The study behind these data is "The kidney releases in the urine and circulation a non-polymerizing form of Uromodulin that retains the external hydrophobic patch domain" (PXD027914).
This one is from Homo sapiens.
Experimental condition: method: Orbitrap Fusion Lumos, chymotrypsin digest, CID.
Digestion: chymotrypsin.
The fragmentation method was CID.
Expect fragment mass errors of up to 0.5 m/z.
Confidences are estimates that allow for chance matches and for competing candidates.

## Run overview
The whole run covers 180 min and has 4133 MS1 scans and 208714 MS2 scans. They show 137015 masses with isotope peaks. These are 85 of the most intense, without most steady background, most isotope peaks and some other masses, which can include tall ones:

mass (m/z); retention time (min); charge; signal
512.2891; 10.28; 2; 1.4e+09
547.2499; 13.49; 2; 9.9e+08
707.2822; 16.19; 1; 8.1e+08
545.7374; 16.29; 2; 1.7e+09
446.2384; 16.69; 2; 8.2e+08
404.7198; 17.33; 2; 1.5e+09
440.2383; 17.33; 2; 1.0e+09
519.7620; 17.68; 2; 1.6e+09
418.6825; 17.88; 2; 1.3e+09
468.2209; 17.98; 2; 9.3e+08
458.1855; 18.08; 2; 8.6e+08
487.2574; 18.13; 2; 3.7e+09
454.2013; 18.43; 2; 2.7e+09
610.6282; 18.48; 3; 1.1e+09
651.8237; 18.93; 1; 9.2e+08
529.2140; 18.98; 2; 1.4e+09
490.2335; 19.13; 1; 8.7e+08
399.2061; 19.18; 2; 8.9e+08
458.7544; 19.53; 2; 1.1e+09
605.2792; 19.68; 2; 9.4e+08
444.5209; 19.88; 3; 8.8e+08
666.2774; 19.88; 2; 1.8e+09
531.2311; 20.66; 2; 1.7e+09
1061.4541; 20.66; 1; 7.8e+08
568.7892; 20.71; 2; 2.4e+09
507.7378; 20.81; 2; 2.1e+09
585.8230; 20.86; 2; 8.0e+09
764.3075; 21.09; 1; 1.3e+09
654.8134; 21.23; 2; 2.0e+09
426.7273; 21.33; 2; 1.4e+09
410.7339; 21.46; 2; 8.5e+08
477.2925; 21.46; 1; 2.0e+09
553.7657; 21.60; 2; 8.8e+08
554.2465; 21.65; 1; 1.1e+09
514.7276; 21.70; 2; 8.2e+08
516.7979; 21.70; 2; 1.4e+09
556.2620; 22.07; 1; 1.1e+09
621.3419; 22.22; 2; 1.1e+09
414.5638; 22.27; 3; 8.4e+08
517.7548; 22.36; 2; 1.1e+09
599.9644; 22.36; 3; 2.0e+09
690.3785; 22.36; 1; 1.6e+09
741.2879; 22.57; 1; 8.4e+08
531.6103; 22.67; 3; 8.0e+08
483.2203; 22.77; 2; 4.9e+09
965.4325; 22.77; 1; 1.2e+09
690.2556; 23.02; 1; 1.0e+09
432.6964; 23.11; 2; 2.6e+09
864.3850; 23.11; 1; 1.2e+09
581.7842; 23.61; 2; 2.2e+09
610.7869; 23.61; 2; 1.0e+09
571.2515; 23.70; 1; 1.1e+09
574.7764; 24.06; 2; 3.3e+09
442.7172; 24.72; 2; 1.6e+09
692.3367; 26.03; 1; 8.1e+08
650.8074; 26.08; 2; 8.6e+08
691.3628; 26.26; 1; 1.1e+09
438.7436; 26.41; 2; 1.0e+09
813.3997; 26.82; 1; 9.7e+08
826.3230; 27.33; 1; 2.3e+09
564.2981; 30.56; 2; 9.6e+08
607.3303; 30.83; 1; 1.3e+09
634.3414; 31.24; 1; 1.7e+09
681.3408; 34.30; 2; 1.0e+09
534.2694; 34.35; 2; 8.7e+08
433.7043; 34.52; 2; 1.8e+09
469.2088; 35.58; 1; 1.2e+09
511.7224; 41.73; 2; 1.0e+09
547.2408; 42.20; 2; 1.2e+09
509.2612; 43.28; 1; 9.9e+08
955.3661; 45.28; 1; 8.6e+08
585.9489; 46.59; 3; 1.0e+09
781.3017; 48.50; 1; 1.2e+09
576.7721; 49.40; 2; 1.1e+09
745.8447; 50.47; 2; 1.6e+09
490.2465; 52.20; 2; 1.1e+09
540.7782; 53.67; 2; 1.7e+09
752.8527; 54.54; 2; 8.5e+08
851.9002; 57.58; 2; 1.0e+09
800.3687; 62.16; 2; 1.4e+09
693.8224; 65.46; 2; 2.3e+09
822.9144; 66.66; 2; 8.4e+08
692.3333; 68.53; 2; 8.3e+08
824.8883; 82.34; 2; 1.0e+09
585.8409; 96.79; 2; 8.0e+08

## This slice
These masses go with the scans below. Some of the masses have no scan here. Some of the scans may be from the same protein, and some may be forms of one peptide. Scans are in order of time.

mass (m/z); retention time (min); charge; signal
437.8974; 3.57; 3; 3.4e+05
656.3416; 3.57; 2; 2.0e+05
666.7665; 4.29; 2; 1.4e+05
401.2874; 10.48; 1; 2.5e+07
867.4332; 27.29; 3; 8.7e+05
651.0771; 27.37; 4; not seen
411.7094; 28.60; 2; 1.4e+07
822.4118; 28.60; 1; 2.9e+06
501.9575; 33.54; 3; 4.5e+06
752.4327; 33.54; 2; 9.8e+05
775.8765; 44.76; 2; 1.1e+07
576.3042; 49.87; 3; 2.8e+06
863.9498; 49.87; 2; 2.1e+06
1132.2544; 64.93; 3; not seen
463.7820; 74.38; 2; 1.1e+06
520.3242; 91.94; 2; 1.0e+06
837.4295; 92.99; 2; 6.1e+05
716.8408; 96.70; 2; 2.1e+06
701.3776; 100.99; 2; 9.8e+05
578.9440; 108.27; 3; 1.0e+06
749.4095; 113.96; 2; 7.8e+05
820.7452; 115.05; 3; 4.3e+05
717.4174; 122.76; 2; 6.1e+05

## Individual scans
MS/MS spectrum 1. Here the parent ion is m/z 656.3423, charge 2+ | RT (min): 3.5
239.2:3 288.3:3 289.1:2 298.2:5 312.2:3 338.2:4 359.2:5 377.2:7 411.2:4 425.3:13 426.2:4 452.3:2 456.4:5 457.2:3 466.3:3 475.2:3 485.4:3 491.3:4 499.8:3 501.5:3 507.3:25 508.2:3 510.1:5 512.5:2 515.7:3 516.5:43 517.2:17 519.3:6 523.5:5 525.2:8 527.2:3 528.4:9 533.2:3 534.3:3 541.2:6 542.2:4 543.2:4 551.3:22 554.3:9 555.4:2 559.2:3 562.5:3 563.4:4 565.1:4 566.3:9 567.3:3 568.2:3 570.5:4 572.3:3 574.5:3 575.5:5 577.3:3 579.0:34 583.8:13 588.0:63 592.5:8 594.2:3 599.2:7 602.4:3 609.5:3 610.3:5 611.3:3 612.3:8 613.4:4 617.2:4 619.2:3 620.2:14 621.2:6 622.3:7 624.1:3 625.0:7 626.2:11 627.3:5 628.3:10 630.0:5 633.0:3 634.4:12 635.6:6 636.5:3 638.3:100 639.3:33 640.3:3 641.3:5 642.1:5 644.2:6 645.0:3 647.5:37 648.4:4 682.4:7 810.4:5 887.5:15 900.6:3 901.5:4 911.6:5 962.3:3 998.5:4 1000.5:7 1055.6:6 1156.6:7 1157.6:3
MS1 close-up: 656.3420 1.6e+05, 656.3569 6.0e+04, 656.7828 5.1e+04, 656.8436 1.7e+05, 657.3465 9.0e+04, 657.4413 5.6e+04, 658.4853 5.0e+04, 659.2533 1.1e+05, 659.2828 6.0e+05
Marked peaks: 312.2 = y2, 425.3 = y3, 554.3 = y4, 682.4 = y5, 810.4 = y6, 911.6 = y7, 998.5 = y8, 1055.6 = y9, 528.4 = y9++, 592.5 = y10++, 628.3 = y11++, 887.5 = b9, 1000.5 = b10, 1156.6 = b11, 579.0 = b11++, 239.2 = b3-H2O, 612.3 = b7-H2O, 647.5 = prec-H2O++, 426.2 = y3 13C, 555.4 = y4 13C, 613.4 = b7-H2O 13C, 1157.6 = b11 13C
Sequence: GAQGSTQKEIRH
Confidence: 99%
Source protein: Neuroserpin (SERPINI1, Q99574)

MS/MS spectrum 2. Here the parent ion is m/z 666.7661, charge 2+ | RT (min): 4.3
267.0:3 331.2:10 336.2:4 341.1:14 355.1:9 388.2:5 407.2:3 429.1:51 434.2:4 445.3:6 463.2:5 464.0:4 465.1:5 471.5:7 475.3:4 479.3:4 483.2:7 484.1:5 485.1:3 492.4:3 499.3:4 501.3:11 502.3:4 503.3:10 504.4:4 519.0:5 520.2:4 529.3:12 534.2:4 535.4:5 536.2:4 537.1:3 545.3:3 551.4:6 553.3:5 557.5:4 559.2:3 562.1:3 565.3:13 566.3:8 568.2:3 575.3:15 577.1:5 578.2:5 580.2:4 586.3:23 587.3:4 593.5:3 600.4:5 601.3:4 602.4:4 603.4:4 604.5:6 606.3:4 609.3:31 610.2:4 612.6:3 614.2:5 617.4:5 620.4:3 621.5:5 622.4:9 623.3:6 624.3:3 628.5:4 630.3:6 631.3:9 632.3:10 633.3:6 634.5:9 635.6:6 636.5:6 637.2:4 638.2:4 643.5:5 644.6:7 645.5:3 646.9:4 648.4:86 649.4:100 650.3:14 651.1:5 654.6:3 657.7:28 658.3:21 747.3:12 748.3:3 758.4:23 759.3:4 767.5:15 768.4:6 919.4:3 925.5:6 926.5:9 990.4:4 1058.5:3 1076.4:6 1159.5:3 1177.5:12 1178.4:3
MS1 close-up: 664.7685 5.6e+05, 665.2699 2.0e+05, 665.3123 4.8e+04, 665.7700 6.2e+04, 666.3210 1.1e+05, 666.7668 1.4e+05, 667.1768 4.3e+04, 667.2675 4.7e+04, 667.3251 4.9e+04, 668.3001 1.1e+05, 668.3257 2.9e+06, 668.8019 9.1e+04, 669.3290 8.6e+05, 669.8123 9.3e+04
Marked peaks: 575.3 = y5, 747.3 = y7, 919.4 = y9, 990.4 = y10, 609.3 = y12++, 586.3 = b6, 758.4 = b8, 1076.4 = b11, 1177.5 = b12, 341.1 = y3-NH3, 568.2 = b6-H2O, 1058.5 = b11-H2O, 1159.5 = b12-H2O, 657.7 = prec-H2O++, 587.3 = b6 13C, 748.3 = y7 13C, 759.3 = b8 13C, 1178.4 = b12 13C
Sequence: DRAAGDGDC(cam)GTTH
Confidence: 99%
Source protein: Triokinase/FMN cyclase (TKFC, Q3LXA3)

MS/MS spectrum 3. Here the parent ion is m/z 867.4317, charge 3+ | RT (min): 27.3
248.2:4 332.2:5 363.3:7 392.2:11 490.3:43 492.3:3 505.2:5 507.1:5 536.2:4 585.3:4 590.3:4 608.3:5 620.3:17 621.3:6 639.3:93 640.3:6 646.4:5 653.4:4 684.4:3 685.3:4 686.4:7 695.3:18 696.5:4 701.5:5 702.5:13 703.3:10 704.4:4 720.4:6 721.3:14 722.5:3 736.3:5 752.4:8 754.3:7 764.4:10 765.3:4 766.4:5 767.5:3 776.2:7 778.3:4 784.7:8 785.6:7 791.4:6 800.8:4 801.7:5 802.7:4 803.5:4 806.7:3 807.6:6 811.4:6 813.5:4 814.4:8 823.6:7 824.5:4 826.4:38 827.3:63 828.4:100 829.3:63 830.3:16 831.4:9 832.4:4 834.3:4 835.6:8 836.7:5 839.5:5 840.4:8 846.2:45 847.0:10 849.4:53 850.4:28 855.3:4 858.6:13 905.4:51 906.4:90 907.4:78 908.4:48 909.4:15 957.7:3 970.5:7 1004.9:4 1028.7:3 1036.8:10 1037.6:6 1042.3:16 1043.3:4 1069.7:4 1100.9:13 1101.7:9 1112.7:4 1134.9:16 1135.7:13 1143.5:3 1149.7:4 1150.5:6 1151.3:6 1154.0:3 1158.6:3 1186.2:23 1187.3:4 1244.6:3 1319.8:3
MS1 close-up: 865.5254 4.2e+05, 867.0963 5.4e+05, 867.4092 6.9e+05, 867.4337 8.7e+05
Marked peaks: 752.4 = y8, 1143.5 = y11, 639.3 = y19+++, 1036.8 = y21++, 1100.9 = y22++, 1150.5 = y23++, 1186.2 = y24++, 686.4 = b7, 702.5 = b22+++
Sequence: TKAVKSAEAAAEATKN(deam)M(ox)EAGAGRASY
Confidence: 15%
Not ruled out: TKAVKSAEAAAEATKNM(ox)EAGAGRASY selected as M+1 (15%)
Source protein: Triokinase/FMN cyclase (TKFC, Q3LXA3), if the peptide is right

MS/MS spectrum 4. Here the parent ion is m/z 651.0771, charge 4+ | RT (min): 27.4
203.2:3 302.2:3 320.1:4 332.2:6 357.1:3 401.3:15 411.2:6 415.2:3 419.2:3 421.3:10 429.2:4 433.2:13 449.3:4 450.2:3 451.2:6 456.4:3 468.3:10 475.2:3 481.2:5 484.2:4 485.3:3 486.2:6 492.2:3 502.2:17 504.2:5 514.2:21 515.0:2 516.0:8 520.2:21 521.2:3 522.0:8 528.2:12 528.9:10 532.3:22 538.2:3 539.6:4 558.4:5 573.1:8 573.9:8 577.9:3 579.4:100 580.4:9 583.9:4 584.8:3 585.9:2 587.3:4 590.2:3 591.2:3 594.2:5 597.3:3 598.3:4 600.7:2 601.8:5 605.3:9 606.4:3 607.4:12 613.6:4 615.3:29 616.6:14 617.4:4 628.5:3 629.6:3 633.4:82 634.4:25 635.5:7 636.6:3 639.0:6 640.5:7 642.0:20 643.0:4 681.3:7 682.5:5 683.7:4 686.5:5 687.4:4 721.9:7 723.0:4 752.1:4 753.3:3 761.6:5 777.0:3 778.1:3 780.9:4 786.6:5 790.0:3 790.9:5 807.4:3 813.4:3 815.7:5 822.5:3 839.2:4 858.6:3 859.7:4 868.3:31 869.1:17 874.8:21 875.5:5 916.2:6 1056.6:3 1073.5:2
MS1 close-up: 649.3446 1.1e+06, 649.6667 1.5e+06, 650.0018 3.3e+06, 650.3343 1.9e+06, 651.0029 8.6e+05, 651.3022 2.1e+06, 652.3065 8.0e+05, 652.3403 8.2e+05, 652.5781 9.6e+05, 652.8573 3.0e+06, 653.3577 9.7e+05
Marked peaks: 681.3 = y7, 528.2 = b5, 579.4 = b12++, 607.4 = y6-NH3, 868.3 = b9-H2O, 615.3 = b6 or b13++, 869.1 = b9-H2O 13C
Sequence: TKAVKSAEAAAEATKNM(ox)EAGAGRASY selected as M+2
Confidence: 98%
Source protein: Triokinase/FMN cyclase (TKFC, Q3LXA3)

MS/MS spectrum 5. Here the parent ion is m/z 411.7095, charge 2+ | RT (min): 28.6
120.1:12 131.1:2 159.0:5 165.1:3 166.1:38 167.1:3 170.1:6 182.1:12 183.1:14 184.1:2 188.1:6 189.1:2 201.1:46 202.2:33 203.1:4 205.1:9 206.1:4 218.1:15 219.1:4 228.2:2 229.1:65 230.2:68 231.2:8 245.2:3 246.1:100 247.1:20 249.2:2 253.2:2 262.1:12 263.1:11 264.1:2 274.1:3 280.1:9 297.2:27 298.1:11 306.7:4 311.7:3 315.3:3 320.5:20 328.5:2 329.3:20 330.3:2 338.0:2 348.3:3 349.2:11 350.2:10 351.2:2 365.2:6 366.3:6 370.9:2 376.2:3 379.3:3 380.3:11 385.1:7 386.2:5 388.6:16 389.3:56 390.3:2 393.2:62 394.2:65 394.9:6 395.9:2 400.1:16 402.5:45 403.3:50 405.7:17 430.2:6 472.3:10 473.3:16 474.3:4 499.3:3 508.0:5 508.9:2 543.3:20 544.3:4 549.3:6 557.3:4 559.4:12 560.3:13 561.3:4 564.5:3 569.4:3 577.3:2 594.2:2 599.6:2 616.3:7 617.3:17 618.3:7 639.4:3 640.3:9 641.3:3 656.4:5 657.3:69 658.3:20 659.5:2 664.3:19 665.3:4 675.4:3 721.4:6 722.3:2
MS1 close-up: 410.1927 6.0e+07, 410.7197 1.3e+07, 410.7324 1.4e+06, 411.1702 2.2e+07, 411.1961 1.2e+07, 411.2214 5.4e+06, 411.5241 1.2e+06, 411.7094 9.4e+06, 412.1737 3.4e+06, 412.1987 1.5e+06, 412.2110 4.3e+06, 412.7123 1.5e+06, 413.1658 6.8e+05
Marked peaks: 166.1 = y1, 280.1 = y2, 393.2 = y3, 549.3 = y4, 664.3 = y5, 721.4 = y6, 159.0 = b2, 274.1 = b3, 430.2 = b4, 543.3 = b5, 657.3 = b6, 329.3 = b6++, 262.1 = y2-H2O, 639.4 = b6-H2O, 640.3 = b6-NH3, 246.1 = a3, 402.5 = prec-H2O++, 120.1 = imm. F, 544.3 = b5 13C, 641.3 = b6-NH3 13C, 658.3 = b6 13C, 665.3 = y5 13C, 722.3 = y6 13C
Sequence: TGDRLNF
Confidence: 99%
Source protein: Triokinase/FMN cyclase (TKFC, Q3LXA3)

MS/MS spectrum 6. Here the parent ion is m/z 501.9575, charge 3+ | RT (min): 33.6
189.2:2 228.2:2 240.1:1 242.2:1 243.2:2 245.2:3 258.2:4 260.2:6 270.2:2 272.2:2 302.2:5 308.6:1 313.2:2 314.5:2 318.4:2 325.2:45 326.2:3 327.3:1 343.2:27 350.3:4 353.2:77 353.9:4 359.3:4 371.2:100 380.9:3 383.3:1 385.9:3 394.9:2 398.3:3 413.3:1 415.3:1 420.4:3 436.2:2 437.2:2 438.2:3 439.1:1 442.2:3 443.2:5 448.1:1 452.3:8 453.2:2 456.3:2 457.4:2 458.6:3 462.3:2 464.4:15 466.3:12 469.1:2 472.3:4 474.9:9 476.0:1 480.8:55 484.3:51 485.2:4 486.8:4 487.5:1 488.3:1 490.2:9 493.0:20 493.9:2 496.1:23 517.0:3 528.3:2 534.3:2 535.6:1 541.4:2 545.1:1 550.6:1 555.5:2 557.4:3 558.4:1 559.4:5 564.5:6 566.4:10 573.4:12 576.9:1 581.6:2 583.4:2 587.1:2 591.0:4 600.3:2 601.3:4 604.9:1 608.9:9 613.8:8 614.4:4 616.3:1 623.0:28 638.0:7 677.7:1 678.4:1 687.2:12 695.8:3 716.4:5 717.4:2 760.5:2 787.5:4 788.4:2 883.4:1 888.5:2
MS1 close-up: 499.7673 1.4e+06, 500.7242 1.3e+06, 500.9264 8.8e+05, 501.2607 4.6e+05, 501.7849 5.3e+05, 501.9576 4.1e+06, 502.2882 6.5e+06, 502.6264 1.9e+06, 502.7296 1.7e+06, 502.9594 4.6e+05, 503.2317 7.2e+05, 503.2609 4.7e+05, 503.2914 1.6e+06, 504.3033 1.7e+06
Marked peaks: 260.2 = y2, 472.3 = y4, 601.3 = y5, 716.4 = y6, 787.5 = y7, 398.3 = b3, 573.4 = b10++, 623.0 = b11++, 687.2 = b12++, 608.9 = y11-H2O++, 496.1 = prec-H2O+++
Sequence: RIKM(ox)ATADEIVKL
Confidence: 99%
Source protein: Triokinase/FMN cyclase (TKFC, Q3LXA3)

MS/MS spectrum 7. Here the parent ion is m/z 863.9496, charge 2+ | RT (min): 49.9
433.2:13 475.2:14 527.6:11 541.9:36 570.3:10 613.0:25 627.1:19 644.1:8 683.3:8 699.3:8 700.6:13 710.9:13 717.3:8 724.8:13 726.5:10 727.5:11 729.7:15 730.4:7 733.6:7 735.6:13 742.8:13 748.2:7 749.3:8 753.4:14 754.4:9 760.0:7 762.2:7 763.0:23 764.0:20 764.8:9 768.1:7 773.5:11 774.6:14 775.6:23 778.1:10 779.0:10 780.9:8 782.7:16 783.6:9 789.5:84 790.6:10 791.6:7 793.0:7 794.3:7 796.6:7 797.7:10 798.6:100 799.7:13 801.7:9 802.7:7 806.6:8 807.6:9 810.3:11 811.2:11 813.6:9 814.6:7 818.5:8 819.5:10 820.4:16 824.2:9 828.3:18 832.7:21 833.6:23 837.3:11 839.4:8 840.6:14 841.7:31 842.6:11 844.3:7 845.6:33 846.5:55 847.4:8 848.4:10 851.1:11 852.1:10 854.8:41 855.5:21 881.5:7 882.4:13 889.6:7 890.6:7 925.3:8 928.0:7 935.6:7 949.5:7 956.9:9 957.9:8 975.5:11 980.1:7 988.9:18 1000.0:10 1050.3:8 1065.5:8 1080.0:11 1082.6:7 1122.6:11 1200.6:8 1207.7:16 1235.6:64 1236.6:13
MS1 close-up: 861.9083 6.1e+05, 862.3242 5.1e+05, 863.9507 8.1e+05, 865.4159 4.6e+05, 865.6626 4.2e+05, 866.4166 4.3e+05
Marked peaks: 475.2 = y4, 845.6 = y8, 1200.6 = y11, 779.0 = y14++, 726.5 = b7, 882.4 = b8, 1082.6 = b10, 541.9 = b10++, 789.5 = b15++, 935.6 = b9-H2O, 1065.5 = b10-NH3, 1122.6 = b11-NH3, 1235.6 = b12-NH3, 570.3 = y5-H2O or b11++, 854.8 = prec-H2O++, 1236.6 = b12-NH3 13C
Sequence: GLAREQARAEGIPVEM
Confidence: 99%
Source protein: Triokinase/FMN cyclase (TKFC, Q3LXA3)

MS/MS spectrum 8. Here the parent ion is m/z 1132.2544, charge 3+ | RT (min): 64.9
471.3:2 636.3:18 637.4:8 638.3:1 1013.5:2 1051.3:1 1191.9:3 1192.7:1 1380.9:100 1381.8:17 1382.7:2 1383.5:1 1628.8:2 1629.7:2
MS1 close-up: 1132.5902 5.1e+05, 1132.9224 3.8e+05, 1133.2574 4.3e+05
Marked peaks: 636.3 = y6, 637.4 = y6 13C
Sequence: EEIAKQVN(deam)VVAKAMGTLGVSLSSC(cam)SVPGSKPTF selected as M+2
Confidence: 45%
Not ruled out: EEIAKQ(deam)VNVVAKAMGTLGVSLSSC(cam)SVPGSKPTF selected as M+2 (10%)
Source protein: Triokinase/FMN cyclase (TKFC, Q3LXA3), if the peptide is right

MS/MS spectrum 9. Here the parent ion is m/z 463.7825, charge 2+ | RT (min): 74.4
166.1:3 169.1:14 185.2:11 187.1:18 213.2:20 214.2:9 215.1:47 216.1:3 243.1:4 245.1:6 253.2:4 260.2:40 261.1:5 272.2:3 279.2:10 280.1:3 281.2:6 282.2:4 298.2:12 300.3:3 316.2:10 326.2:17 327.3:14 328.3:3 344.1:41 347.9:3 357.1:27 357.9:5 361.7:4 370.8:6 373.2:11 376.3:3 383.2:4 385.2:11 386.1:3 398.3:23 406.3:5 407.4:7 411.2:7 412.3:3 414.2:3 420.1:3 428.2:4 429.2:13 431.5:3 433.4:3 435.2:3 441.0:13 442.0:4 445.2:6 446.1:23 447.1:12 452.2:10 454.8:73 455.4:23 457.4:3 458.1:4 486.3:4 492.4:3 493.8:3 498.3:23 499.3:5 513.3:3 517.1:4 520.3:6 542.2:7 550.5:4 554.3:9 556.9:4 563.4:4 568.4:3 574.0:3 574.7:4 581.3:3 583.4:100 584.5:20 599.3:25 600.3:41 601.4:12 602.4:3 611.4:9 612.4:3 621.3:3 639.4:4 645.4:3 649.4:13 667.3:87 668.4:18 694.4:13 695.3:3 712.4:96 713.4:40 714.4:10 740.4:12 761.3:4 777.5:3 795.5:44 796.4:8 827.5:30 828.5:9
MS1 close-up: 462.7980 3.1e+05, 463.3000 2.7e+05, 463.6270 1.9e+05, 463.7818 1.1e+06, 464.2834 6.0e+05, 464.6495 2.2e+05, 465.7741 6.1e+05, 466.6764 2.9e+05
Marked peaks: 260.2 = y2, 373.2 = y3, 486.3 = y4, 583.4 = y5, 712.4 = y6, 827.5 = y7, 215.1 = b2, 344.1 = b3, 554.3 = b5, 667.3 = b6, 795.5 = b7, 243.1 = y2-NH3, 694.4 = y6-H2O, 326.2 = b3-H2O, 649.4 = b6-H2O, 777.5 = b7-H2O, 187.1 = a2, 316.2 = a3, 454.8 = prec-H2O++, 584.5 = y5 13C, 668.4 = b6 13C, 695.3 = y6-H2O 13C, 713.4 = y6 13C, 796.4 = b7 13C, 828.5 = y7 13C
Sequence: VDEPLLKL
Confidence: 98%
Source protein: Triokinase/FMN cyclase (TKFC, Q3LXA3)

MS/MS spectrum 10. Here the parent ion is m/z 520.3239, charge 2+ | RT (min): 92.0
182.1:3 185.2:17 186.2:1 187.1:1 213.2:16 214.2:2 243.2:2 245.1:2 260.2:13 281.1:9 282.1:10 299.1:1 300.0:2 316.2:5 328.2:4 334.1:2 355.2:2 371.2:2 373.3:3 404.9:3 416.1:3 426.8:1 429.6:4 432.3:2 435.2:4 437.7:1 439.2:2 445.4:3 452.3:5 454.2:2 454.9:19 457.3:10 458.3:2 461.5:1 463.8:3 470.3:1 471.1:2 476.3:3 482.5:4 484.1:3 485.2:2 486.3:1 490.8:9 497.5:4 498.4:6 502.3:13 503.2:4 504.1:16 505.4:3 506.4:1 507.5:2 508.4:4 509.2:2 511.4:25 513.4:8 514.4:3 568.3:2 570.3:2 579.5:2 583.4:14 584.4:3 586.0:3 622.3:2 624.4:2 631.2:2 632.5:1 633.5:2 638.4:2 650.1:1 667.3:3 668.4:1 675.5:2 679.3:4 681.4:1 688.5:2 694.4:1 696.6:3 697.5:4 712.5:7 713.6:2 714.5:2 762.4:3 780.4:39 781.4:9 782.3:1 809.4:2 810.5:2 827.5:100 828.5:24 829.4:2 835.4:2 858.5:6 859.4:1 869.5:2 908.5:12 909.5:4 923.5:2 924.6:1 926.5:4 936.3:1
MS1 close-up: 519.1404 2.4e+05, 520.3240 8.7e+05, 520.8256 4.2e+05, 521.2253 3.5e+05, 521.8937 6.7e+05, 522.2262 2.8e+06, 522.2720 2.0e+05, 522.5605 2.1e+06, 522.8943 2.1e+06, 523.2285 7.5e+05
Against scan 9, this peptide measures about 113.08 Da heavier. Recurring here: scan 9's y2, y3, y5, y6 and y7. Shifted by that mass: scan 9's b2 to 328.2 (b3 here), b3 to 457.3 (b4 here), b5 to 667.3 (b6 here), b6 to 780.4 (b7 here), b7 to 908.5 (b8 here).
Marked peaks: 260.2 = y2, 373.3 = y3, 583.4 = y5, 712.5 = y6, 827.5 = y7, 926.5 = y8, 463.8 = y8++, 213.2 = b2, 328.2 = b3, 457.3 = b4, 667.3 = b6, 780.4 = b7, 908.5 = b8, 810.5 = y7-NH3, 762.4 = b7-H2O, 185.2 = a2, 454.9 = b8++ or y8-H2O++, 511.4 = prec-H2O++, 458.3 = b4 13C, 584.4 = y5 13C, 668.4 = b6 13C, 713.6 = y6 13C, 781.4 = b7 13C, 828.5 = y7 13C
Sequence: LVDEPLLKL
Confidence: 99%
Source protein: Triokinase/FMN cyclase (TKFC, Q3LXA3)

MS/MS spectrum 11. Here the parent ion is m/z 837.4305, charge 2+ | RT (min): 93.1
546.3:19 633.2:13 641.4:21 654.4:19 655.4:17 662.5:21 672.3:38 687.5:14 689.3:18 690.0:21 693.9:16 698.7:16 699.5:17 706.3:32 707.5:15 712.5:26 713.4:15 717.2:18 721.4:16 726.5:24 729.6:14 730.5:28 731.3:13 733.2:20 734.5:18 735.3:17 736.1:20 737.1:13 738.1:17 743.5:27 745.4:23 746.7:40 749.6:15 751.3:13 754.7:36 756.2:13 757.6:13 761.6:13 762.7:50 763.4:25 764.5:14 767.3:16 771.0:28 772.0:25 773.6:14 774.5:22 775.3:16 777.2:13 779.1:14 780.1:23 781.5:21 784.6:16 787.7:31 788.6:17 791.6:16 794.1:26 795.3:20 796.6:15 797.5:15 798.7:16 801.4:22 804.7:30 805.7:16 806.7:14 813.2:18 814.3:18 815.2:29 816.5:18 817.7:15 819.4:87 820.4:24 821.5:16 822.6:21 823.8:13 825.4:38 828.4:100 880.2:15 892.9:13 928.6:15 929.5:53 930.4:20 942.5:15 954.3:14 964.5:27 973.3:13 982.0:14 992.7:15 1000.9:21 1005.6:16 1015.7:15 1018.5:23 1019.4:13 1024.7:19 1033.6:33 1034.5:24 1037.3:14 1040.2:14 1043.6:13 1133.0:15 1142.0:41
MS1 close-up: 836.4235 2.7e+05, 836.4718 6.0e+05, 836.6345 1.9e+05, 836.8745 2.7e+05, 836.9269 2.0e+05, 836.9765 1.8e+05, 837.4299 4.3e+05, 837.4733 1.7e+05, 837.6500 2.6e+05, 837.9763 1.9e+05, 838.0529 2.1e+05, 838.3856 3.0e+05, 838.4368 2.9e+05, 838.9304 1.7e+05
Marked peaks: 745.4 = y8, 1033.6 = y11, 641.4 = b6, 712.5 = b7, 929.5 = b9, 828.4 = prec-H2O++, 713.4 = b7 13C, 930.4 = b9 13C, 1034.5 = y11 13C
Sequence: KLVNSVAGC(cam)ADDALAGL
Confidence: 95%
Source protein: Triokinase/FMN cyclase (TKFC, Q3LXA3)

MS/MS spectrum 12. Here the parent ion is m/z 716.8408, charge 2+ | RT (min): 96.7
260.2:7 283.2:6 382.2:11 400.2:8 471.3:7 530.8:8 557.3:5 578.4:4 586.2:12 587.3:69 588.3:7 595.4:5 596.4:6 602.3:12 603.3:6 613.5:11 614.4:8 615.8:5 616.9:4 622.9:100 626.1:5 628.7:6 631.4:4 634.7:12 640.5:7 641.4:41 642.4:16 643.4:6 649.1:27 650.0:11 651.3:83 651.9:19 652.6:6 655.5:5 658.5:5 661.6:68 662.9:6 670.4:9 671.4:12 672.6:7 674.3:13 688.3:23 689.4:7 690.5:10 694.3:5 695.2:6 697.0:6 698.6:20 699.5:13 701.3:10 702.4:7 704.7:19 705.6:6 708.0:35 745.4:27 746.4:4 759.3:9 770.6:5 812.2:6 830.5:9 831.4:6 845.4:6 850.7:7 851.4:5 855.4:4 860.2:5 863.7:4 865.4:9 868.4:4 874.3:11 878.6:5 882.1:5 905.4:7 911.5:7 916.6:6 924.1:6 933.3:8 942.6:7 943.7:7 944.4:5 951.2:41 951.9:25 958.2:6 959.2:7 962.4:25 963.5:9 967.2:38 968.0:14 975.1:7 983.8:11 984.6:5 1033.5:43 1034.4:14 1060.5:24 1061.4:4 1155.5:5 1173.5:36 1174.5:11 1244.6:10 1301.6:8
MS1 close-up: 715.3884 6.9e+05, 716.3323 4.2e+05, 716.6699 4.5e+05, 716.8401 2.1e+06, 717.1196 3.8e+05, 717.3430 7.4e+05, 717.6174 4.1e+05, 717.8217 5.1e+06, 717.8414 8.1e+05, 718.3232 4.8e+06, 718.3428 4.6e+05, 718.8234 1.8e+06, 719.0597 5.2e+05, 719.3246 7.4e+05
Compared with scan 11, the neutral mass is about 241.18 Da lighter. Recurring here: scan 11's y8 and y11. Moved by the same mass: scan 11's b6 to 400.2 (b4 here), b7 to 471.3 (b5 here), b9 to 688.3 (b7 here).
Marked peaks: 260.2 = y3, 674.3 = y7, 745.4 = y8, 905.4 = y9, 962.4 = y10, 1033.5 = y11, 400.2 = b4, 471.3 = b5, 688.3 = b7, 759.3 = b8, 874.3 = b9, 1060.5 = b11, 1173.5 = b12, 1244.6 = b13, 1301.6 = b14, 944.4 = y10-H2O, 283.2 = b3-H2O, 382.2 = b4-H2O, 1155.5 = b12-H2O, 708.0 = prec-H2O++, 689.4 = b7 13C, 746.4 = y8 13C, 963.5 = y10 13C, 1034.4 = y11 13C, 1061.4 = b11 13C, 1174.5 = b12 13C
Sequence: VNSVAGC(cam)ADDALAGL
Confidence: 99%
Source protein: Triokinase/FMN cyclase (TKFC, Q3LXA3)

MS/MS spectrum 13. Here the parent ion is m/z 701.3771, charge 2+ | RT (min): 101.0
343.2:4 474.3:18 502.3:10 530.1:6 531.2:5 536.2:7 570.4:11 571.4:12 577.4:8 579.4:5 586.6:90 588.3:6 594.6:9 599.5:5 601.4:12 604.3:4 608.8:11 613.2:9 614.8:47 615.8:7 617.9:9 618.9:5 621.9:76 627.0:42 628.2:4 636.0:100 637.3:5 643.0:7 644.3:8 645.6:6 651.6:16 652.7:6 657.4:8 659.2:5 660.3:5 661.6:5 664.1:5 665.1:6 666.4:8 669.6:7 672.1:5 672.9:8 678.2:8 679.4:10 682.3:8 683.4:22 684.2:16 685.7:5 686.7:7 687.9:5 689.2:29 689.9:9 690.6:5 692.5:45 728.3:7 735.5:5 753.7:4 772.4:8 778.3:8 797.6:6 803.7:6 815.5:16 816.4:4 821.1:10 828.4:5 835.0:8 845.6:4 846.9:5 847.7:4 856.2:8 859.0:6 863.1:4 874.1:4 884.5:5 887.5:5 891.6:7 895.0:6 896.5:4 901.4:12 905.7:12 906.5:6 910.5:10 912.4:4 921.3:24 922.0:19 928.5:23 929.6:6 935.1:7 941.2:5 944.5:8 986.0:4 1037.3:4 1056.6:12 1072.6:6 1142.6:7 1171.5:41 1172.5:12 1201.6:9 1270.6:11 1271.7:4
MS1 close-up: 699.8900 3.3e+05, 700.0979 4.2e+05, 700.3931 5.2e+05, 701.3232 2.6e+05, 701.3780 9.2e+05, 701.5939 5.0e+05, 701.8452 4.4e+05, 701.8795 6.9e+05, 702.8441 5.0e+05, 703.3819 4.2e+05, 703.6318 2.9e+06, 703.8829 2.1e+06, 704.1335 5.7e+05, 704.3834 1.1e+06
Marked peaks: 474.3 = y4, 944.5 = y8, 1072.6 = y9, 1201.6 = y10, 601.4 = y10++, 928.5 = b8, 1056.6 = b9, 1171.5 = b10, 586.6 = b10++, 1270.6 = b11, 636.0 = b11++, 683.4 = b6-NH3, 910.5 = b8-H2O, 570.4 = b5-NH3 or y5-NH3, 815.5 = b7 or y7, 692.5 = prec-H2O++, 929.6 = b8 13C, 1172.5 = b10 13C, 1271.7 = b11 13C
Sequence: TVEQEIDLKDVL
Confidence: 98%
Source protein: Neuroserpin (SERPINI1, Q99574)

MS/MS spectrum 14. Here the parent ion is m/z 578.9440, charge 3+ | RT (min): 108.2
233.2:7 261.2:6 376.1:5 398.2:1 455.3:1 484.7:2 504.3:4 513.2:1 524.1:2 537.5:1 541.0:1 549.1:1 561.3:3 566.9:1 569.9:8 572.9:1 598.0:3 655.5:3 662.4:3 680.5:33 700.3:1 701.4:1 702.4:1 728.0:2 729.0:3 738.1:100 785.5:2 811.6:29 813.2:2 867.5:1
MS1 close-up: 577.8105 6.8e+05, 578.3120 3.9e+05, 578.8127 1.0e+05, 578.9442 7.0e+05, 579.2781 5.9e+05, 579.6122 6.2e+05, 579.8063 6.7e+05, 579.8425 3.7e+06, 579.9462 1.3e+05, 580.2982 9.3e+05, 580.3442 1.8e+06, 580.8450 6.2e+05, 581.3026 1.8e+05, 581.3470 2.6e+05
Marked peaks: 680.5 = y11++, 738.1 = y12++, 811.6 = y13++, 261.2 = b2, 376.1 = b3, 728.0 = b12++, 785.5 = b13++, 524.1 = b13+++, 729.0 = y12-H2O++, 655.5 = b6-H2O, 233.2 = a2
Sequence: IFDPVTREDLHMDF
Confidence: 99%
Source protein: Interleukin-1 receptor type 2 (IL1R2, P27930)

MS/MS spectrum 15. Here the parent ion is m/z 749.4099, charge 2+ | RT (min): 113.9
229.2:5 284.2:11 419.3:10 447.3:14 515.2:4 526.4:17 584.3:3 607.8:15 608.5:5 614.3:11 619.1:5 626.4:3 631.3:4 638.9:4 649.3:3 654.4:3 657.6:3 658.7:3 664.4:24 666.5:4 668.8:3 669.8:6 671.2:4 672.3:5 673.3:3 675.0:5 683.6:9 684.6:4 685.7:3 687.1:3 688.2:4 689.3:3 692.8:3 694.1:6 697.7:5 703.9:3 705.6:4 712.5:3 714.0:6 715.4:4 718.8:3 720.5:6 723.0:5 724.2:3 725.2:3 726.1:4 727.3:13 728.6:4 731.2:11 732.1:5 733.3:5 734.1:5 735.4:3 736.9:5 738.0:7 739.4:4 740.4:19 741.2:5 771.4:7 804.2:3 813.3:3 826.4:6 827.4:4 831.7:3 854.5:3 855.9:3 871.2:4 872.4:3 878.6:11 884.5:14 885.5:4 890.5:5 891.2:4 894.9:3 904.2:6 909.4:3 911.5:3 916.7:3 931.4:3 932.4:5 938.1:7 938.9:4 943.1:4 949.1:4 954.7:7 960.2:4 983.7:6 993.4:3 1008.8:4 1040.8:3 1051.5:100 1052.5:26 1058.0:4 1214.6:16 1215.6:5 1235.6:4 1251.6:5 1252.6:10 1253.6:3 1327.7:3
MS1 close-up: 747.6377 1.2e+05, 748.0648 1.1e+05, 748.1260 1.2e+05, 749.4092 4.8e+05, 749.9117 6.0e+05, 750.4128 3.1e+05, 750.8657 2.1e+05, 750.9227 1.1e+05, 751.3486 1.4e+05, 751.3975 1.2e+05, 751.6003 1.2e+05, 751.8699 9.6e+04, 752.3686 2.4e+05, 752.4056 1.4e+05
Marked peaks: 515.2 = y4, 614.3 = y5, 727.3 = y6, 826.4 = y7, 1051.5 = y9, 1214.6 = y10, 607.8 = y10++, 1327.7 = y11, 664.4 = y11++, 284.2 = b3, 447.3 = b4, 672.3 = b6, 771.4 = b7, 884.5 = b8, 983.7 = b9, 1235.6 = b11, 654.4 = b6-H2O, 419.3 = a4, 526.4 = b5-H2O or y9++, 740.4 = prec-H2O++, 827.4 = y7 13C, 885.5 = b8 13C, 1052.5 = y9 13C, 1215.6 = y10 13C
Sequence: AVLYPQVIVDHPF
Confidence: 99%
Source protein: Neuroserpin (SERPINI1, Q99574)

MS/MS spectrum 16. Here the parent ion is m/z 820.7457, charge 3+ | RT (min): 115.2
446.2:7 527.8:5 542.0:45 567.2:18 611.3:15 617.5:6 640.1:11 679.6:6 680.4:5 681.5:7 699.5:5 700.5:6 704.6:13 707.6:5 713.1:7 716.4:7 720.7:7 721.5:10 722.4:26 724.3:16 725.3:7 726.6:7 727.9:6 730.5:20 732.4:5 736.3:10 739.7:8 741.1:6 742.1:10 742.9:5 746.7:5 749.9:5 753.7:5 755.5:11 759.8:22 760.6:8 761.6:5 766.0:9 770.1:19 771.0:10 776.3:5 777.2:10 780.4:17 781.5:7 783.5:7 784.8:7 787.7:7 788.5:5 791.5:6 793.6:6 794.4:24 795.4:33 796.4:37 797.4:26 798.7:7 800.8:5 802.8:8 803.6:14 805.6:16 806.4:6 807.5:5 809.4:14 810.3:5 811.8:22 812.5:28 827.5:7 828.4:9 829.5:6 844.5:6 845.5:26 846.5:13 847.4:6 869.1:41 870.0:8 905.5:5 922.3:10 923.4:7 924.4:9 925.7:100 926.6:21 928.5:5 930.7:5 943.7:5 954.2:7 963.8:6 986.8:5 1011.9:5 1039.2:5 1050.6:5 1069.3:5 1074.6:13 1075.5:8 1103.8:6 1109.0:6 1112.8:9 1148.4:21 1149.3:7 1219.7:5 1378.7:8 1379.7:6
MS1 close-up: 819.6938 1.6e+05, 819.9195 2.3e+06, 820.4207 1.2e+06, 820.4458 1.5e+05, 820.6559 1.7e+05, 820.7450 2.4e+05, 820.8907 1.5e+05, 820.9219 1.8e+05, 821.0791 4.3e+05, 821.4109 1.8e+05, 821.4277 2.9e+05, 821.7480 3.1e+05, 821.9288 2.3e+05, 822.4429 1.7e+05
Marked peaks: 611.3 = y6, 724.3 = y7, 922.3 = y9, 1378.7 = y13, 783.5 = b7, 542.0 = b10++, 640.1 = b12++, 704.6 = b13++, 770.1 = b14++, 869.1 = b16++, 925.7 = b17++, 1112.8 = b21++, 1148.4 = b22++, 766.0 = b22+++ or y15-H2O++, 725.3 = y7 13C, 1379.7 = y13 13C
Sequence: AREQARAEGIPVEMVVIGDDSAF
Confidence: 99%
Source protein: Triokinase/FMN cyclase (TKFC, Q3LXA3)

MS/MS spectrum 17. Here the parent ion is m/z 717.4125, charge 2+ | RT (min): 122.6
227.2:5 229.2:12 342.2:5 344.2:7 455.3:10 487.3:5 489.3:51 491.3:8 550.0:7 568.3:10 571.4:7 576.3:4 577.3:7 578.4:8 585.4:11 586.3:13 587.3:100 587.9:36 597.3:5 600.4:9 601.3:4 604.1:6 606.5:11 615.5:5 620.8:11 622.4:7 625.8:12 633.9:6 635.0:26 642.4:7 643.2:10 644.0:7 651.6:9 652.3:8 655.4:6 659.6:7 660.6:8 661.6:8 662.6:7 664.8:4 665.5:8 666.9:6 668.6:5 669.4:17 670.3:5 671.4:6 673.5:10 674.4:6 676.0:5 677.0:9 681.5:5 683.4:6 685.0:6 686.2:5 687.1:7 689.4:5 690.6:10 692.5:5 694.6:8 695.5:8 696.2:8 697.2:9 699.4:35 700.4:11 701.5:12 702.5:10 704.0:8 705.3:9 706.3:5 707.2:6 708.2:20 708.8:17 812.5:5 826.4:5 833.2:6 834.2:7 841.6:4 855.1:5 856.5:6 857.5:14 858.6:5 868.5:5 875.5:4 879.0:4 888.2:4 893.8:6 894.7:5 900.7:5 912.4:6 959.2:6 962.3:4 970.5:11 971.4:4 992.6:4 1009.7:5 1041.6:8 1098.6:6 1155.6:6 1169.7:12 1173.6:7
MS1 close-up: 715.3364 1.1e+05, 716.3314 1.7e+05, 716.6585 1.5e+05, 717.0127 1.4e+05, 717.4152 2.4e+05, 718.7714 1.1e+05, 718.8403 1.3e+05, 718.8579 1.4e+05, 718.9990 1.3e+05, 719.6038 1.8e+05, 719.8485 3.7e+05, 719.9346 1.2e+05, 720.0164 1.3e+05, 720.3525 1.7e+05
Marked peaks: 577.3 = y6, 487.3 = b5, 600.4 = b6, 701.5 = b7, 857.5 = b9, 970.5 = b10, 1041.6 = b11, 1098.6 = b12, 1169.7 = b13, 585.4 = b13++, 635.0 = b14++, 683.4 = b7-H2O, 708.2 = prec-H2O++, 601.3 = b6 13C, 858.6 = b9 13C, 971.4 = b10 13C
Sequence: IGKGMLTGVIAGAVF
Confidence: 99%
Source protein: Triokinase/FMN cyclase (TKFC, Q3LXA3)

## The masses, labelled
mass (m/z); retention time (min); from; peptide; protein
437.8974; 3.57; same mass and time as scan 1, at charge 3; GAQGSTQKEIRH; SERPINI1
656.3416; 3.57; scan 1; GAQGSTQKEIRH; SERPINI1
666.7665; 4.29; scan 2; DRAAGDGDC(cam)GTTH; TKFC
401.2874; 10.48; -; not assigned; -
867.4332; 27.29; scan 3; TKAVKSAEAAAEATKN(deam)M(ox)EAGAGRASY (only a guess); TKFC, if the peptide is right
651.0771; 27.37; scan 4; TKAVKSAEAAAEATKNM(ox)EAGAGRASY selected as M+2; TKFC
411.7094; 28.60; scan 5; TGDRLNF; TKFC
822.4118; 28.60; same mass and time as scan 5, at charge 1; TGDRLNF; TKFC
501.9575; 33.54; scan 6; RIKM(ox)ATADEIVKL; TKFC
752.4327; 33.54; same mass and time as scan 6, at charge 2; RIKM(ox)ATADEIVKL; TKFC
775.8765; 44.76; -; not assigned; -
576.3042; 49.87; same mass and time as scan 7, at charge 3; GLAREQARAEGIPVEM; TKFC
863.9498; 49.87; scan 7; GLAREQARAEGIPVEM; TKFC
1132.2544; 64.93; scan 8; EEIAKQVN(deam)VVAKAMGTLGVSLSSC(cam)SVPGSKPTF selected as M+2 (only a guess); TKFC, if the peptide is right
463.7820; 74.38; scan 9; VDEPLLKL; TKFC
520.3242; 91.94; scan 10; LVDEPLLKL; TKFC
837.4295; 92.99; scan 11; KLVNSVAGC(cam)ADDALAGL; TKFC
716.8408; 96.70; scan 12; VNSVAGC(cam)ADDALAGL; TKFC
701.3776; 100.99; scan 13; TVEQEIDLKDVL; SERPINI1
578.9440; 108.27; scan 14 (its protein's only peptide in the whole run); IFDPVTREDLHMDF; IL1R2 (rests on one peptide)
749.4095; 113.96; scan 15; AVLYPQVIVDHPF; SERPINI1
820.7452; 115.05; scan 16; AREQARAEGIPVEMVVIGDDSAF; TKFC
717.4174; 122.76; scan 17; IGKGMLTGVIAGAVF; TKFC

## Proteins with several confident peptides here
- Scans 1, 13 and 15: 3 peptides of Neuroserpin (SERPINI1, Q99574). These scans cover residues 63-74, 296-307 and 364-376 of its 410 residues.
- Scans 2, 4, 5, 6, 7, 9, 10, 11, 12, 16 and 17: 11 peptides of Triokinase/FMN cyclase (TKFC, Q3LXA3). These scans cover residues 5-21, 67-81, 112-143, 228-240, 318-326, 396-408 and 521-546 of its 575 residues. Scans 3 and 8 may belong here too.